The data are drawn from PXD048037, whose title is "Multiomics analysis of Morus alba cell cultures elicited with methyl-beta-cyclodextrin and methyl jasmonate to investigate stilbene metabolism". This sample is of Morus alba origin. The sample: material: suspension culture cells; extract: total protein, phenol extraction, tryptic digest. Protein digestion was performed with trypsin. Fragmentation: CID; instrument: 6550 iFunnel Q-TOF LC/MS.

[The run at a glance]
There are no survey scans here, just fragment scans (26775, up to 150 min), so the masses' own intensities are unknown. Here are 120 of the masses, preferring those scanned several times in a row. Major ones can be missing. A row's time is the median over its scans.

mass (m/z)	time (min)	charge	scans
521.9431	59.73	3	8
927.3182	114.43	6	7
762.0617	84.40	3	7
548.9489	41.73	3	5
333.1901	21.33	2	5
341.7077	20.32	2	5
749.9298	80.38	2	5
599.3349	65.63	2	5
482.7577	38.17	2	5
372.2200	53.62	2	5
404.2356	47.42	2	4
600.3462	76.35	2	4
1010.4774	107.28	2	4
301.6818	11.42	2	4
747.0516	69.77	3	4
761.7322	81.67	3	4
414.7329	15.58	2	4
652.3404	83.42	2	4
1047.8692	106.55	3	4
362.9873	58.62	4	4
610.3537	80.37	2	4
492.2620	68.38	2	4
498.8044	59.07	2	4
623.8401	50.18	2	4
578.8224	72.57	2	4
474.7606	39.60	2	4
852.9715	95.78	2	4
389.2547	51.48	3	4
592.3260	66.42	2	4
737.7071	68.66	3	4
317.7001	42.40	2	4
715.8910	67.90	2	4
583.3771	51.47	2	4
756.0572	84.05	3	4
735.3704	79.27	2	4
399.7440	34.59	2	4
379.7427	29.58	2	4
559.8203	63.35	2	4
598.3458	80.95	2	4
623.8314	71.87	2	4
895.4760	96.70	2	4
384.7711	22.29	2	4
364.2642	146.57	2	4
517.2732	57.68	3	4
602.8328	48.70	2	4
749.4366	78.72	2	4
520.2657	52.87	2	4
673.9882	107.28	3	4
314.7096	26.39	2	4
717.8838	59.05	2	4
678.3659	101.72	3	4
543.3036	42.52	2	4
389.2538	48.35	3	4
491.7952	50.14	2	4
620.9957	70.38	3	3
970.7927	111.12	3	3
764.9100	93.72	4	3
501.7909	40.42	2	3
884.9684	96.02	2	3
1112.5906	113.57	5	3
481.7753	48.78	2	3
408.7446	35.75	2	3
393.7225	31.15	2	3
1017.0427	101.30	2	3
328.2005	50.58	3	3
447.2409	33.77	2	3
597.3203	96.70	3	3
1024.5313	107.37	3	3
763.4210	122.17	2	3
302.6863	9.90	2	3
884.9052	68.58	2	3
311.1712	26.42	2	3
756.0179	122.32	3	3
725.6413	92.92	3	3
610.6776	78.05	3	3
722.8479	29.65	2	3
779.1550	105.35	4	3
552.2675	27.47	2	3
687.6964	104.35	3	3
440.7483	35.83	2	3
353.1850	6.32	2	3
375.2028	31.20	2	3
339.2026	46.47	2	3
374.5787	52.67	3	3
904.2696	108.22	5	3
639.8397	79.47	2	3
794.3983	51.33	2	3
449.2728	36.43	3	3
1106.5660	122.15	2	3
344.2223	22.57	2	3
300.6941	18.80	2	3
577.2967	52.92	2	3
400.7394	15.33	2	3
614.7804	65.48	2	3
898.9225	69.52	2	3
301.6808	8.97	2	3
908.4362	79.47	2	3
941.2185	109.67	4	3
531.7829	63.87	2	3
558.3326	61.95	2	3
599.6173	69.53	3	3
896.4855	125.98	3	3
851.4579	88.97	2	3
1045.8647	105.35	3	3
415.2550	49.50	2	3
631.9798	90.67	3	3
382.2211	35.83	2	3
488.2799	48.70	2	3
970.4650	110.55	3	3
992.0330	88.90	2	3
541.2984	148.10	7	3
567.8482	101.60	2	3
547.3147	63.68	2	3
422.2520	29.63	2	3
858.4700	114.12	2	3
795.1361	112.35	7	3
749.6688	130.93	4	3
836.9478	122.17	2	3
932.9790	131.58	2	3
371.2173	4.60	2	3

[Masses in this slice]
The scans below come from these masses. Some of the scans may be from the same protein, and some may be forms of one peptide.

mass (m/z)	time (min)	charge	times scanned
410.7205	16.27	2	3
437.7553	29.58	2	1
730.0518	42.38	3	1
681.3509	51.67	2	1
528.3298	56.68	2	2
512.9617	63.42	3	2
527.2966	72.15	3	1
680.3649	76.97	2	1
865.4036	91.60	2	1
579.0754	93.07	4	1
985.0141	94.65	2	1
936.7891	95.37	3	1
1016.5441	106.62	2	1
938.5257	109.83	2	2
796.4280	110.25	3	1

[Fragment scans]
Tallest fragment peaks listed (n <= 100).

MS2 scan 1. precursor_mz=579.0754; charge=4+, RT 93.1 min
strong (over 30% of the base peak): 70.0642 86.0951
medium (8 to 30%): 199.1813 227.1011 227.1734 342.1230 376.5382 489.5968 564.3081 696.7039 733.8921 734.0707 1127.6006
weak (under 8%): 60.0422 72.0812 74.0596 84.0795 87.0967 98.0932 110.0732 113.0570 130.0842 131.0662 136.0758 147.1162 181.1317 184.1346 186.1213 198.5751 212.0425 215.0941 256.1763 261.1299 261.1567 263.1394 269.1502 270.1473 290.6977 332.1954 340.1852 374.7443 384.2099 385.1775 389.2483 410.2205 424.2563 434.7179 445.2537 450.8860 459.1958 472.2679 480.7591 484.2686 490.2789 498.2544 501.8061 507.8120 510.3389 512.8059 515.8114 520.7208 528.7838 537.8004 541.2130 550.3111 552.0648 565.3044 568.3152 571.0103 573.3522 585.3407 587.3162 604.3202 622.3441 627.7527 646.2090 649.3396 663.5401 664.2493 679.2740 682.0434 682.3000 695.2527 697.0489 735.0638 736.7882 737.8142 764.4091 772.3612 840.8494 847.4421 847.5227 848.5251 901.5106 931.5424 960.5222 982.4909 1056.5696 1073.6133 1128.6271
Best match: ILK(+43.01)AHGLAPEIPEDLYHLIK
ID confidence: leaning
Close rivals: (+43.01)-ILKAHGLAPEIPEDLYHLIK - doubtful
The peaks do not settle the modification site.
Protein: 40S ribosomal protein S13 (L484_004363, W9RRR7, Morus notabilis), if the peptide is right
Ions assigned (top candidate): 86.0951 (imm L/I), 70.0642 (imm P), 564.3081 (y9^2), 227.1011 (int PE), 734.0707 (y19^3), 733.8921 (y12^2), 1127.6006 (y9), 489.5968 (y12^3), 199.1813 (a2), 227.1734 (b2), 376.5382 (y9^3), 332.1954 (b6^2), 901.5106 (y7), 424.2563 (b8^2), 528.7838 (b10-NH3^2), 84.0795 (imm K-NH3), 1073.6133 (b10), 847.5227 (b8), 340.1852 (int PEI), 764.4091 (b14^2), 74.0596 (y1^2), 510.3389 (y4), 130.0842 (y1-NH3), 136.0758 (imm Y), 110.0732 (imm H), 1056.5696 (b10-NH3), 585.3407 (b11-NH3^2)

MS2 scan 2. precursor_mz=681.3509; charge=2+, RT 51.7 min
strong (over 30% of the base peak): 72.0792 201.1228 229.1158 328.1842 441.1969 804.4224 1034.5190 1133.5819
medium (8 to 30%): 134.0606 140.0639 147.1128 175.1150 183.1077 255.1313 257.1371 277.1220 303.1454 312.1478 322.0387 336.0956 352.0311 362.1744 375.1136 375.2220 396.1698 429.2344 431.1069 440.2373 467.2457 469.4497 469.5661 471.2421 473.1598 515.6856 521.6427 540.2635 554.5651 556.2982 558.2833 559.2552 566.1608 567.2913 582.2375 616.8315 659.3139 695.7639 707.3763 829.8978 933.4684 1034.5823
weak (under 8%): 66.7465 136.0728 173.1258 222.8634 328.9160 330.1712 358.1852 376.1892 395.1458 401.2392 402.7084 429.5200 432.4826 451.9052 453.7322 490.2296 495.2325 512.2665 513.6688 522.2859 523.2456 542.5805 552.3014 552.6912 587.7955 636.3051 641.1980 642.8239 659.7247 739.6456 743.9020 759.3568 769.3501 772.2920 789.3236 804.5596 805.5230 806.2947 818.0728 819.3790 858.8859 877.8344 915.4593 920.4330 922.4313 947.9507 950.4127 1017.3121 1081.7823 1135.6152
Best match: VEVTEPANFEVK
ID confidence: confident
Protein: a variant or close relative of Single-stranded DNA binding protein Ssb-like OB fold domain-containing protein (L484_027775, W9RCR1, Morus notabilis)
Ions assigned: 804.4224 (y7), 229.1158 (b2), 328.1842 (b3), 201.1228 (a2), 1034.5190 (y9), 72.0792 (imm V), 1133.5819 (y10), 567.2913 (y10^2), 933.4684 (y8), 467.2457 (y8^2), 558.2833 (b5), 429.2344 (b4), 707.3763 (y6), 540.2635 (b5-H2O), 147.1128 (y1), 375.2220 (y3), 522.2859 (y4), 402.7084 (y7^2), 376.1892 (int FEV), 401.2392 (a4), 915.4593 (y8-H2O), 490.2296 (int NFEV)

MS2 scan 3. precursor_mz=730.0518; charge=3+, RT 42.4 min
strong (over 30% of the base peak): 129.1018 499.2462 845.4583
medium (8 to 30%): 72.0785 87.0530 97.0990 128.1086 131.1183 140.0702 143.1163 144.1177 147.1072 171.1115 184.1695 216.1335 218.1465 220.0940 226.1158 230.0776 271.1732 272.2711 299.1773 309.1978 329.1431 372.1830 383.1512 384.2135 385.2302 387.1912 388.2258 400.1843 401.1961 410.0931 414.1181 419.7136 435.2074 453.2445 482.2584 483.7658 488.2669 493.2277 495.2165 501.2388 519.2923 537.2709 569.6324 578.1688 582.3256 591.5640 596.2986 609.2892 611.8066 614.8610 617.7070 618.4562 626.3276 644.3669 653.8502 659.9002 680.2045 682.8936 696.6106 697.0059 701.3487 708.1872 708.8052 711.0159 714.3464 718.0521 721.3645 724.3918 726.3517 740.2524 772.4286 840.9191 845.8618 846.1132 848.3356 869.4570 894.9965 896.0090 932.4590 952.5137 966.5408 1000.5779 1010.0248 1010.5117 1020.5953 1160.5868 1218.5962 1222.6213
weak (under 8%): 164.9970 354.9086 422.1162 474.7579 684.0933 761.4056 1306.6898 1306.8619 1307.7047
Best match: AVNDVPASKPTAAPPQPVDVSK
ID confidence: fairly confident
Protein: Protein SPIRAL1-like 1 (L484_026438, W9QNX4, Morus notabilis)
Ions assigned: 845.4583 (y17^2), 499.2462 (b5), 129.1018 (y1-H2O), 400.1843 (b4), 869.4570 (y8), 171.1115 (b2), 966.5408 (y9), 143.1163 (a2), 483.7658 (y9^2), 952.5137 (y19^2), 724.3918 (prec-NH3^3), 329.1431 (int VND), 596.2986 (b6), 216.1335 (y2-H2O), 1222.6213 (b13), 644.3669 (y6), 653.8502 (y13^2), 372.1830 (a4), 72.0785 (imm V), 582.3256 (int PASKPT), 894.9965 (y18^2), 383.1512 (b4-NH3), 772.4286 (y7), 519.2923 (y10^2), 761.4056 (y15^2), 474.7579 (y9-H2O^2), 1306.6898 (y13)

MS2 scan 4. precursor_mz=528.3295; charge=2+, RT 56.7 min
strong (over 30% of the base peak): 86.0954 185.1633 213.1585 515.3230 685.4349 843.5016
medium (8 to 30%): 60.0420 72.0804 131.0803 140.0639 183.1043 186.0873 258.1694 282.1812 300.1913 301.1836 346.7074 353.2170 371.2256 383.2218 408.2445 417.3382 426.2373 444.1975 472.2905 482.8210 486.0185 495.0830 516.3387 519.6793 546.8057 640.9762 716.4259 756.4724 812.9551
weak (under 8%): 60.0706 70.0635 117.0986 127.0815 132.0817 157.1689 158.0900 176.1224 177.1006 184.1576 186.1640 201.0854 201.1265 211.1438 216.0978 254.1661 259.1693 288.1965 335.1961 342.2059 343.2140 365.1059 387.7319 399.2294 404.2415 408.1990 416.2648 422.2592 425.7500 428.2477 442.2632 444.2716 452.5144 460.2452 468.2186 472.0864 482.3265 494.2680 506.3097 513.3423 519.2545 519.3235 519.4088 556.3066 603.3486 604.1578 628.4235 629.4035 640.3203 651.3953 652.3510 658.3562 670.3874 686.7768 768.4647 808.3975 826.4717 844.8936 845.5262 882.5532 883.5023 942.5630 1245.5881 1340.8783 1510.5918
Best match: LVSAGIVQIR
ID confidence: confident
Protein: Heat shock protein STI (L484_019004, W9R4M6, Morus notabilis)
Ions assigned: 213.1585 (b2), 843.5016 (y8), 185.1633 (a2), 685.4349 (y6), 515.3230 (y4), 86.0954 (imm L/I), 72.0804 (imm V), 282.1812 (b3-H2O), 353.2170 (b4-H2O), 300.1913 (b3), 371.2256 (b4), 756.4724 (y7), 428.2477 (b5), 422.2592 (y8^2), 416.2648 (y3), 628.4235 (y5), 158.0900 (y1-NH3), 216.0978 (int SAG), 519.3235 (prec-H2O^2), 826.4717 (y8-NH3), 399.2294 (y3-NH3), 768.4647 (b8), 942.5630 (y9)

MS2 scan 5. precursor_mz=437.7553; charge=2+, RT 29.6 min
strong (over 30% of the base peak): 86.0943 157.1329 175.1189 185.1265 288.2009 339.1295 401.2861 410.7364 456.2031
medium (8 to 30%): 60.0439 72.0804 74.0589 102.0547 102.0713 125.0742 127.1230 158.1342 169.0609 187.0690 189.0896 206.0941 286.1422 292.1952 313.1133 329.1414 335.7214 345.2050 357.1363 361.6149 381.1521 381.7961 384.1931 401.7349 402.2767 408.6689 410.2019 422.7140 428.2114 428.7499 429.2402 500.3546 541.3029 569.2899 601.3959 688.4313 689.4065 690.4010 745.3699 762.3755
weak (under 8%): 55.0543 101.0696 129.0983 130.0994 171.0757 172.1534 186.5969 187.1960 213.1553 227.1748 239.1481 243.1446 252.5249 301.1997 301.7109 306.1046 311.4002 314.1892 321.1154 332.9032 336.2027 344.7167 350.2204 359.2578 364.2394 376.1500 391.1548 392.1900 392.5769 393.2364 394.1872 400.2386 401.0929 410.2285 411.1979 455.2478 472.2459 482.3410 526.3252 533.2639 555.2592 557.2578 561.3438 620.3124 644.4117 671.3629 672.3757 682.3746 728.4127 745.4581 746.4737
Best match: EGSTVILR
ID confidence: confident
Protein: Single-stranded DNA binding protein Ssb-like OB fold domain-containing protein (L484_027775, W9RCR1, Morus notabilis)
Ions assigned: 401.2861 (y3), 175.1189 (y1), 86.0943 (imm L/I), 288.2009 (y2), 456.2031 (b5-H2O), 688.4313 (y6), 292.1952 (y5-H2O^2), 428.7499 (prec-H2O^2), 187.0690 (b2), 500.3546 (y4), 102.0547 (a1), 569.2899 (b6-H2O), 169.0609 (b2-H2O), 601.3959 (y5), 357.1363 (b4-H2O), 72.0804 (imm V), 60.0439 (imm S), 429.2402 (prec-NH3^2), 335.7214 (y6-H2O^2), 74.0589 (imm T), 301.1997 (y5^2), 344.7167 (y6^2), 728.4127 (y7-NH3), 227.1748 (int IL), 336.2027 (y6-NH3^2), 745.4581 (y7), 482.3410 (y4-H2O), 682.3746 (b7-H2O)

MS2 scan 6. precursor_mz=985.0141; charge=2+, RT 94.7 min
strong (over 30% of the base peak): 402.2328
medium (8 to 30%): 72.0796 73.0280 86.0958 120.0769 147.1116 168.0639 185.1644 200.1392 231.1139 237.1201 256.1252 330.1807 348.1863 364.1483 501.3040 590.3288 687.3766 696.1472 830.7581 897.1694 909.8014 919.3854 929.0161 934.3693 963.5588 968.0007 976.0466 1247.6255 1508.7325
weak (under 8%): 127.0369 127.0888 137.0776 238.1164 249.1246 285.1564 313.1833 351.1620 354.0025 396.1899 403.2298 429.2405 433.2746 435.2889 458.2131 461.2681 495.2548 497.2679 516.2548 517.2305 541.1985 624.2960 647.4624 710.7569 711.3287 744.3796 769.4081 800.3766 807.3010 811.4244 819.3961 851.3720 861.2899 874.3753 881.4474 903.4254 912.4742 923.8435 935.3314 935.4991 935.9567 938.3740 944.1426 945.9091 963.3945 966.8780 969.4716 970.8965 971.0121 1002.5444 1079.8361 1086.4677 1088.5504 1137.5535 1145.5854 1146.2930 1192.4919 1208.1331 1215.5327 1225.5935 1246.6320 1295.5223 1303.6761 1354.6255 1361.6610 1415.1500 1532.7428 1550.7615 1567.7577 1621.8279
Best match: FTVIFDTGSSNLWVPSAK
ID confidence: confident
Protein: Aspartic proteinase (L484_008067, W9RRG4, Morus notabilis)
Ions assigned: 402.2328 (y4), 330.1807 (b3-H2O), 72.0796 (imm V), 1508.7325 (y14), 200.1392 (y2-H2O), 147.1116 (y1), 256.1252 (int PSA), 231.1139 (b2-H2O), 590.3288 (b5-H2O), 364.1483 (int FDT), 501.3040 (y5), 348.1863 (b3), 687.3766 (y6), 86.0958 (imm L/I), 1145.5854 (y11), 249.1246 (b2), 1361.6610 (y13), 1246.6320 (y12), 811.4244 (y15^2), 1567.7577 (b14), 1550.7615 (b14-NH3), 461.2681 (b4), 881.4474 (b8), 1088.5504 (y10), 238.1164 (int PSA-H2O), 1621.8279 (y15)

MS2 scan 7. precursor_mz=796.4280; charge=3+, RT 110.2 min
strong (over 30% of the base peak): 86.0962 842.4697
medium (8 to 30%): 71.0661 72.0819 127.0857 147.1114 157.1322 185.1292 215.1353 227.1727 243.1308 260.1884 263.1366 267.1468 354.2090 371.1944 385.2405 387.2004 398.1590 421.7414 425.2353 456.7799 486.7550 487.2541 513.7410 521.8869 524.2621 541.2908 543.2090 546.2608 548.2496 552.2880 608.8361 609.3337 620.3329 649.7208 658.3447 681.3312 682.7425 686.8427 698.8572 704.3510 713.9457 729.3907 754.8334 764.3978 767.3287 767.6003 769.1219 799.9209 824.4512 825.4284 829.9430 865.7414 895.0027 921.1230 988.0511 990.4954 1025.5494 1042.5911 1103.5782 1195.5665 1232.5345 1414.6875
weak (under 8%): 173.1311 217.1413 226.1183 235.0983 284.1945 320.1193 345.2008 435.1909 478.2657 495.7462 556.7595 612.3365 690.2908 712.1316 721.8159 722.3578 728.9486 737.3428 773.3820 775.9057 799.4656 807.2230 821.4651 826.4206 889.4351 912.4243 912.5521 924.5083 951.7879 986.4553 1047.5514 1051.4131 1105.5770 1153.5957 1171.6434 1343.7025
Best match: AIVEQYGQTIIESLLAK(+43.01)DQPK
ID confidence: fairly confident
Protein: Aspartic proteinase (L484_008067, W9RRG4, Morus notabilis)
Ions assigned: 86.0962 (imm L/I), 842.4697 (y7), 729.3907 (y6), 157.1322 (a2), 1042.5911 (y9), 658.3447 (y5), 704.3510 (b6), 1103.5782 (b10), 421.7414 (y7^2), 72.0819 (imm V), 487.2541 (y4), 1025.5494 (y9-NH3), 185.1292 (b2), 524.2621 (b5-NH3), 541.2908 (b5), 990.4954 (b9), 824.4512 (y7-H2O), 147.1114 (y1), 284.1945 (b3), 1171.6434 (y10), 889.4351 (b8)

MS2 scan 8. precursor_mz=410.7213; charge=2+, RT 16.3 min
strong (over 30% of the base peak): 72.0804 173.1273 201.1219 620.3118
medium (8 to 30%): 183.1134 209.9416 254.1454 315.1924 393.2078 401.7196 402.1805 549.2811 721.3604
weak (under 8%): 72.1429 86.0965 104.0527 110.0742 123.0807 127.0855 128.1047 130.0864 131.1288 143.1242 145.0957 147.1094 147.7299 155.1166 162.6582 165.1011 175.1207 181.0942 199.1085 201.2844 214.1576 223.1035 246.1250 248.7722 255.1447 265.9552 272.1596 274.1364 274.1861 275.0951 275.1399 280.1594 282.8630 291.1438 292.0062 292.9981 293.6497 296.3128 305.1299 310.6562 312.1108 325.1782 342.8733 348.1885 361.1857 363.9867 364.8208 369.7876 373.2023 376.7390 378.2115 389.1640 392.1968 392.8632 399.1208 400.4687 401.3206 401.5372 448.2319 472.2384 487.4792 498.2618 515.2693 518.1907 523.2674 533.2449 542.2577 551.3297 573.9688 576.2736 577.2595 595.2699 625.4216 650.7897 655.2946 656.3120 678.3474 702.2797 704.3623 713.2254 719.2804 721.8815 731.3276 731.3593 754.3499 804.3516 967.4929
Best match: VTATC(+57.02)IR
ID confidence: confident
Protein: aspartate-semialdehyde dehydrogenase (L484_005522, W9R0S2, Morus notabilis)
Ions assigned: 72.0804 (imm V), 620.3118 (y5), 201.1219 (b2), 173.1273 (a2), 721.3604 (y6), 254.1454 (b3-H2O), 549.2811 (y4), 401.7196 (prec-H2O^2), 183.1134 (b2-H2O), 86.0965 (imm L/I), 448.2319 (y3), 275.1399 (y4^2), 361.1857 (y6^2), 373.2023 (b4), 272.1596 (b3), 175.1207 (y1), 274.1364 (int TAT), 533.2449 (b5)

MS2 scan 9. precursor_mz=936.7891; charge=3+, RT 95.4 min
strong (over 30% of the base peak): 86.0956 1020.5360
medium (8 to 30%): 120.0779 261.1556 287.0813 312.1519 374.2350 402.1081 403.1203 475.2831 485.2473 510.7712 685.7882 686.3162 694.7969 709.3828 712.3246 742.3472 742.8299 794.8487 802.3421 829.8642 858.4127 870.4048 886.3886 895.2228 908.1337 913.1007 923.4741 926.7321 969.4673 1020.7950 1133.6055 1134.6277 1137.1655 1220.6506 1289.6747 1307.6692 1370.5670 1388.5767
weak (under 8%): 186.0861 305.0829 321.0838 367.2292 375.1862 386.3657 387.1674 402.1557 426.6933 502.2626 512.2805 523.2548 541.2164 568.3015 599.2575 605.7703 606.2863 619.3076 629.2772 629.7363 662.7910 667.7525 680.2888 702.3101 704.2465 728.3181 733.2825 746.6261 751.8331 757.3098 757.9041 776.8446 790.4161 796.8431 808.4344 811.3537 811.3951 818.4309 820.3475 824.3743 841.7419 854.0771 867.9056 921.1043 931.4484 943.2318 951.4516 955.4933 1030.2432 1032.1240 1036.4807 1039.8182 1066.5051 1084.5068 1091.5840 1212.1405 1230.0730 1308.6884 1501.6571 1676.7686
Best match: LPSPMGESAVDC(+57.02)GSLSSLPDVSFTIGGK
ID confidence: confident
Protein: Aspartic proteinase (L484_008067, W9RRG4, Morus notabilis)
Ions assigned: 86.0956 (imm L/I), 1020.5360 (y10), 969.4673 (b10), 510.7712 (y10^2), 1370.5670 (b14-H2O), 1307.6692 (y13), 712.3246 (b7), 374.2350 (y4), 312.1519 (int PDV), 923.4741 (y9), 709.3828 (y7), 1388.5767 (b14), 261.1556 (y3), 1289.6747 (y13-H2O), 475.2831 (y5), 1220.6506 (y12), 120.0779 (imm F), 870.4048 (b9), 1133.6055 (y11), 1501.6571 (b15), 502.2626 (y10-NH3^2), 375.1862 (int SLSS), 1084.5068 (b11), 1066.5051 (b11-H2O), 951.4516 (b10-H2O)

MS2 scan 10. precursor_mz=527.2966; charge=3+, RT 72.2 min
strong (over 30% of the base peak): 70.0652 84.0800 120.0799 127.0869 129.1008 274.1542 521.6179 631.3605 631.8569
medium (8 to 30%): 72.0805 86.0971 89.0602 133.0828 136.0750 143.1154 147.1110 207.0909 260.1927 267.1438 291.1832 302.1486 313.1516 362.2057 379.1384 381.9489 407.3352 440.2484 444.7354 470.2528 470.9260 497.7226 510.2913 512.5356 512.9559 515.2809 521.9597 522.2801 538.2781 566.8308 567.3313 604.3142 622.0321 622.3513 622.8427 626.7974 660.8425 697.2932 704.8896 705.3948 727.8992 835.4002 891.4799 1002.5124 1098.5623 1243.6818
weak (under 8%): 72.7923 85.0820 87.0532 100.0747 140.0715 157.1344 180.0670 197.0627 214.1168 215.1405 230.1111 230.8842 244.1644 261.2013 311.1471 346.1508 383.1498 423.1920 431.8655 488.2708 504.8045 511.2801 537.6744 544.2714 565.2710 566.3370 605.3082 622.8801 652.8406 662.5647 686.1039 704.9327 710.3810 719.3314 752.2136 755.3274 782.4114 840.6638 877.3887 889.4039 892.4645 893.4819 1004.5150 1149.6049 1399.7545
Best match: K(+43.01)FELKPEEYILK
ID confidence: fairly confident
Protein: Aspartic proteinase (L484_008067, W9RRG4, Morus notabilis)
Ions assigned: 129.1008 (y1-H2O), 631.8569 (y10^2 iso1), 521.6179 (prec-NH3^3), 631.3605 (y10^2), 120.0799 (imm F), 70.0652 (imm P), 84.0800 (imm K-NH3), 705.3948 (y11^2 iso1), 86.0971 (imm L/I), 136.0750 (imm Y), 510.2913 (y8^2), 622.3513 (y10-H2O^2), 704.8896 (y11^2), 891.4799 (y7), 622.8427 (y10-NH3^2), 566.8308 (y9^2), 604.3142 (b9^2), 147.1110 (y1), 1243.6818 (y10-H2O), 660.8425 (b10^2), 291.1832 (a2), 260.1927 (y2), 302.1486 (b2-NH3), 85.0820 (imm K-NH3 iso1), 544.2714 (b4-NH3)

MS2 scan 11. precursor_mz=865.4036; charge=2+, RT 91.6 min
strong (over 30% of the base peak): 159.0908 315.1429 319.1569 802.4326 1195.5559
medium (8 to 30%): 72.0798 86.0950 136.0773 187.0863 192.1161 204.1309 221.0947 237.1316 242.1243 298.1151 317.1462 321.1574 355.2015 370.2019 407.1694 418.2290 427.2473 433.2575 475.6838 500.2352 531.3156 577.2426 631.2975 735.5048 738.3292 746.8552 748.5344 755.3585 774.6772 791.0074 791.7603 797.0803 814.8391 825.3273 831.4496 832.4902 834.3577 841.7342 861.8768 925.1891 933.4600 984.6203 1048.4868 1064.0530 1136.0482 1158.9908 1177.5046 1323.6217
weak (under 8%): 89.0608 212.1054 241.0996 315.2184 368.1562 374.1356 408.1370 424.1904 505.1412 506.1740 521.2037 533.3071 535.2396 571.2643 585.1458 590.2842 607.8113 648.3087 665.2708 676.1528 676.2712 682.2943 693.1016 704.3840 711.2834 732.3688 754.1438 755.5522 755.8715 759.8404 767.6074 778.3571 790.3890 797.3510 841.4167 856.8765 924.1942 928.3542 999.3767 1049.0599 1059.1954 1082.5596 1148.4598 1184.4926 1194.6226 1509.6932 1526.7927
Best match: GYWQFDMGDVLVDGK
ID confidence: confident
Protein: Aspartic proteinase (L484_008067, W9RRG4, Morus notabilis)
Ions assigned: 159.0908 (imm W), 319.1569 (y3), 315.1429 (int WQ), 802.4326 (y8), 1195.5559 (y11), 1048.4868 (y10), 755.3585 (y13^2), 204.1309 (y2), 531.3156 (y5), 1323.6217 (y12), 72.0798 (imm V), 933.4600 (y9), 86.0950 (imm L/I), 746.8552 (y13-NH3^2), 221.0947 (b2), 407.1694 (b3), 418.2290 (y4), 136.0773 (imm Y), 856.8765 (prec-NH3^2), 682.2943 (b5), 665.2708 (b5-NH3), 1509.6932 (y13), 535.2396 (b4), 928.3542 (b7)

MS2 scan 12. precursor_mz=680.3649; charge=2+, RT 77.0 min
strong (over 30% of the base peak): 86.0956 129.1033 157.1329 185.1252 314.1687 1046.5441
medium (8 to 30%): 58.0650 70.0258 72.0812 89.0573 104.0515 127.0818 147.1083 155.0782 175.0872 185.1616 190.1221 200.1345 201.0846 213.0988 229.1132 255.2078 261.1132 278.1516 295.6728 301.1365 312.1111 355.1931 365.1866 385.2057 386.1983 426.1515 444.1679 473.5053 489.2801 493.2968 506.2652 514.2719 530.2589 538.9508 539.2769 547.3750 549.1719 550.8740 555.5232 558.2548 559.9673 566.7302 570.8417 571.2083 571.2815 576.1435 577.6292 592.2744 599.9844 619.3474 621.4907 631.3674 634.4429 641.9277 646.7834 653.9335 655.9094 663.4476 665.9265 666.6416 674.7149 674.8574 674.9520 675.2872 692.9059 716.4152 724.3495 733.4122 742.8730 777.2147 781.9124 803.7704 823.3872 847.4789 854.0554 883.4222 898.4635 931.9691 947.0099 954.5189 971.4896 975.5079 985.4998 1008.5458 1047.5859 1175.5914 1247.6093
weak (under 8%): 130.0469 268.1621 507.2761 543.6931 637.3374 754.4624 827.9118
Best match: LAEAENLLEVMK
ID confidence: confident
Protein: Uncharacterized protein (L484_009331, W9R374, Morus notabilis)
Ions assigned: 86.0956 (imm L/I), 185.1252 (b2), 157.1329 (a2), 314.1687 (b3), 1046.5441 (y9), 506.2652 (y4), 1175.5914 (y10), 278.1516 (y2), 619.3474 (y5), 72.0812 (imm V), 724.3495 (b7-NH3), 975.5079 (y8), 385.2057 (b4), 104.0515 (imm M), 444.1679 (int EAEN)

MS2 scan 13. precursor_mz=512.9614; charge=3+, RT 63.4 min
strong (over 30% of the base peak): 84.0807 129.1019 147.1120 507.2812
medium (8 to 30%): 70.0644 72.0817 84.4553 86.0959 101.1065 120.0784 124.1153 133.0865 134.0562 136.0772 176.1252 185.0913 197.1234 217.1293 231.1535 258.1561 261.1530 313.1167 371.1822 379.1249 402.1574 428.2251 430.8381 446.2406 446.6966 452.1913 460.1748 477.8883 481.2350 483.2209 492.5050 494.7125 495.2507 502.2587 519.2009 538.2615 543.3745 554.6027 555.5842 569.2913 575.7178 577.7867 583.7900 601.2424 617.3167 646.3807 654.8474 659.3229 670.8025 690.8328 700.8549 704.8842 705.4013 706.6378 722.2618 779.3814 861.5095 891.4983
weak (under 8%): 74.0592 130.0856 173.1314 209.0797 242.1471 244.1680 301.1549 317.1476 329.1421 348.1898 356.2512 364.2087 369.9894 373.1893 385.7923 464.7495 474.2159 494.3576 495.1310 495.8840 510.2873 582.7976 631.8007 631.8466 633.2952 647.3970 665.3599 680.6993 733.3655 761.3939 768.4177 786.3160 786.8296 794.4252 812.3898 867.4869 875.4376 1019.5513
Relative to scan 10, the neutral mass is about 43.01 Da lighter. Recurring here: that scan's y1, y8^2 and y11^2. Moved by the same mass, divided by the ion's charge: that scan's b9^2 to 582.7976.
Best match: KFELKPEEYILK
ID confidence: confident
Protein: Aspartic proteinase (L484_008067, W9RRG4, Morus notabilis)
Ions assigned: 129.1019 (y1-H2O), 507.2812 (prec-NH3^3), 84.0807 (imm K-NH3), 147.1120 (y1), 86.0959 (imm L/I), 258.1561 (b2-H2O), 519.2009 (int PEEY), 101.1065 (a1), 136.0772 (imm Y), 646.3807 (b5), 120.0784 (imm F), 704.8842 (y11^2), 428.2251 (b7-NH3^2), 446.2406 (y7^2), 70.0644 (imm P), 356.2512 (y3-NH3), 510.2873 (y8^2), 1019.5513 (y8), 130.0856 (y1-NH3), 794.4252 (y6), 582.7976 (b9^2), 74.0592 (y1^2)

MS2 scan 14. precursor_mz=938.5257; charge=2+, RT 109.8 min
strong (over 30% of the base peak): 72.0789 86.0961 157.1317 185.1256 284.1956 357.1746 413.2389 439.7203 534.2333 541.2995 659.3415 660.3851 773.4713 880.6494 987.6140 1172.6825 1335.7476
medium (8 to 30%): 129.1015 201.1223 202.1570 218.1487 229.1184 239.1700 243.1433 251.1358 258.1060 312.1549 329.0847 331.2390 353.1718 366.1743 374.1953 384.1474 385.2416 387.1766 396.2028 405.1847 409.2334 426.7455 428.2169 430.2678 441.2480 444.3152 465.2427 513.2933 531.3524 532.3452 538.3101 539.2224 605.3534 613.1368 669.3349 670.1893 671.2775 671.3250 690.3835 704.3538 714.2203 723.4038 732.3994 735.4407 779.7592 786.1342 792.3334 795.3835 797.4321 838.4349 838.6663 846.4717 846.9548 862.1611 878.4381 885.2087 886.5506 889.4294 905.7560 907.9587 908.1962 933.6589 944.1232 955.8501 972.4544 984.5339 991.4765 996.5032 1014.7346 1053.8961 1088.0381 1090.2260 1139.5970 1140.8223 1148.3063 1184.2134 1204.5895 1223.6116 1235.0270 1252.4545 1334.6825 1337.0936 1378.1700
Relative to scan 7, this peptide measures about 511.23 Da lighter. The peaks in common include scan 7's b2, b3, b5, b6 and b8. Shifted by that mass: scan 7's y7 to 331.2390 (y3 here), y9 to 531.3524 (y5 here).
Best match: AIVEQYGQTIIESLLAK
ID confidence: confident
Protein: Aspartic proteinase (L484_008067, W9RRG4, Morus notabilis)
Ions assigned: 185.1256 (b2), 72.0789 (imm V), 284.1956 (b3), 86.0961 (imm L/I), 1172.6825 (y11), 357.1746 (int VEQ), 541.2995 (b5), 987.6140 (y9), 413.2389 (b4), 1335.7476 (y12), 773.4713 (y7), 660.3851 (y6), 157.1317 (a2), 846.4717 (y15^2), 444.3152 (y4), 704.3538 (b6), 218.1487 (y2), 531.3524 (y5), 889.4294 (b8), 972.4544 (b9-H2O), 886.5506 (y8), 723.4038 (y13-H2O^2), 129.1015 (y1-H2O), 331.2390 (y3), 385.2416 (a4), 732.3994 (y13^2), 201.1223 (y2-NH3)

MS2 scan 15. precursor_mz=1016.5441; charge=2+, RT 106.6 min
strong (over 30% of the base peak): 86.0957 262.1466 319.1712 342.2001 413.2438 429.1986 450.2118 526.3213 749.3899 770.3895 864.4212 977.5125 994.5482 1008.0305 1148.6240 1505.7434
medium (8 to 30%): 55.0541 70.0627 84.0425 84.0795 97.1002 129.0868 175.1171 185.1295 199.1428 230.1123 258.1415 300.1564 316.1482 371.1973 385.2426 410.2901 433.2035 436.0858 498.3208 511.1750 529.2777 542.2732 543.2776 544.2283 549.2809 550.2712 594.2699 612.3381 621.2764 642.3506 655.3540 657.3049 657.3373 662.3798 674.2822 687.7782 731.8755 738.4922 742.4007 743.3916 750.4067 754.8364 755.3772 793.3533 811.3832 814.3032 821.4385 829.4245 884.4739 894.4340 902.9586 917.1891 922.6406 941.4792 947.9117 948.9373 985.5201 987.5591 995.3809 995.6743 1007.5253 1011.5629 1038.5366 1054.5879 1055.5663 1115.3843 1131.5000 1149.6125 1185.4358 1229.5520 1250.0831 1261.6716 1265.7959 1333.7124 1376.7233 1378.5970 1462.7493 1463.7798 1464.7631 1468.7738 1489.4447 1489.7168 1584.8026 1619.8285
Best match: no reliable match

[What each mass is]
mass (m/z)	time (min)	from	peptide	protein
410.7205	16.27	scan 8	VTATC(+57.02)IR	aspartate-semialdehyde dehydrogenase (W9R0S2)
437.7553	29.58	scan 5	EGSTVILR	Single-stranded DNA binding protein Ssb-like OB fold domain-containing protein (W9RCR1)
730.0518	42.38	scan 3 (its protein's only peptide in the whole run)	AVNDVPASKPTAAPPQPVDVSK	Protein SPIRAL1-like 1 (W9QNX4) (rests on one peptide)
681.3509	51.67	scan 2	VEVTEPANFEVK	a variant or close relative of Single-stranded DNA binding protein Ssb-like OB fold domain-containing protein (W9RCR1)
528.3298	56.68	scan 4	LVSAGIVQIR	Heat shock protein STI (W9R4M6)
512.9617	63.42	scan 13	KFELKPEEYILK	Aspartic proteinase (W9RRG4)
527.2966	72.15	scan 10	K(+43.01)FELKPEEYILK	Aspartic proteinase (W9RRG4)
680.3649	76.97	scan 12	LAEAENLLEVMK	Uncharacterized protein (W9R374)
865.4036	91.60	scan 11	GYWQFDMGDVLVDGK	Aspartic proteinase (W9RRG4)
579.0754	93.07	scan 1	ILK(+43.01)AHGLAPEIPEDLYHLIK (uncertain)	40S ribosomal protein S13 (W9RRR7), if the peptide is right
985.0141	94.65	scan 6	FTVIFDTGSSNLWVPSAK	Aspartic proteinase (W9RRG4)
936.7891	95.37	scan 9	LPSPMGESAVDC(+57.02)GSLSSLPDVSFTIGGK	Aspartic proteinase (W9RRG4)
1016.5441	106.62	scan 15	no label	-
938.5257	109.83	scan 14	AIVEQYGQTIIESLLAK	Aspartic proteinase (W9RRG4)
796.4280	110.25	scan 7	AIVEQYGQTIIESLLAK(+43.01)DQPK	Aspartic proteinase (W9RRG4)

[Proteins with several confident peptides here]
- Scans 2 and 5: 2 peptides of Single-stranded DNA binding protein Ssb-like OB fold domain-containing protein (L484_027775, W9RCR1, Morus notabilis) or of its close relatives.
- Scans 6, 7, 9, 10, 11, 13 and 14: 6 peptides of Aspartic proteinase (L484_008067, W9RRG4, Morus notabilis). These scans cover residues 103-120, 267-281, 327-347 and 422-461 of its 514 residues.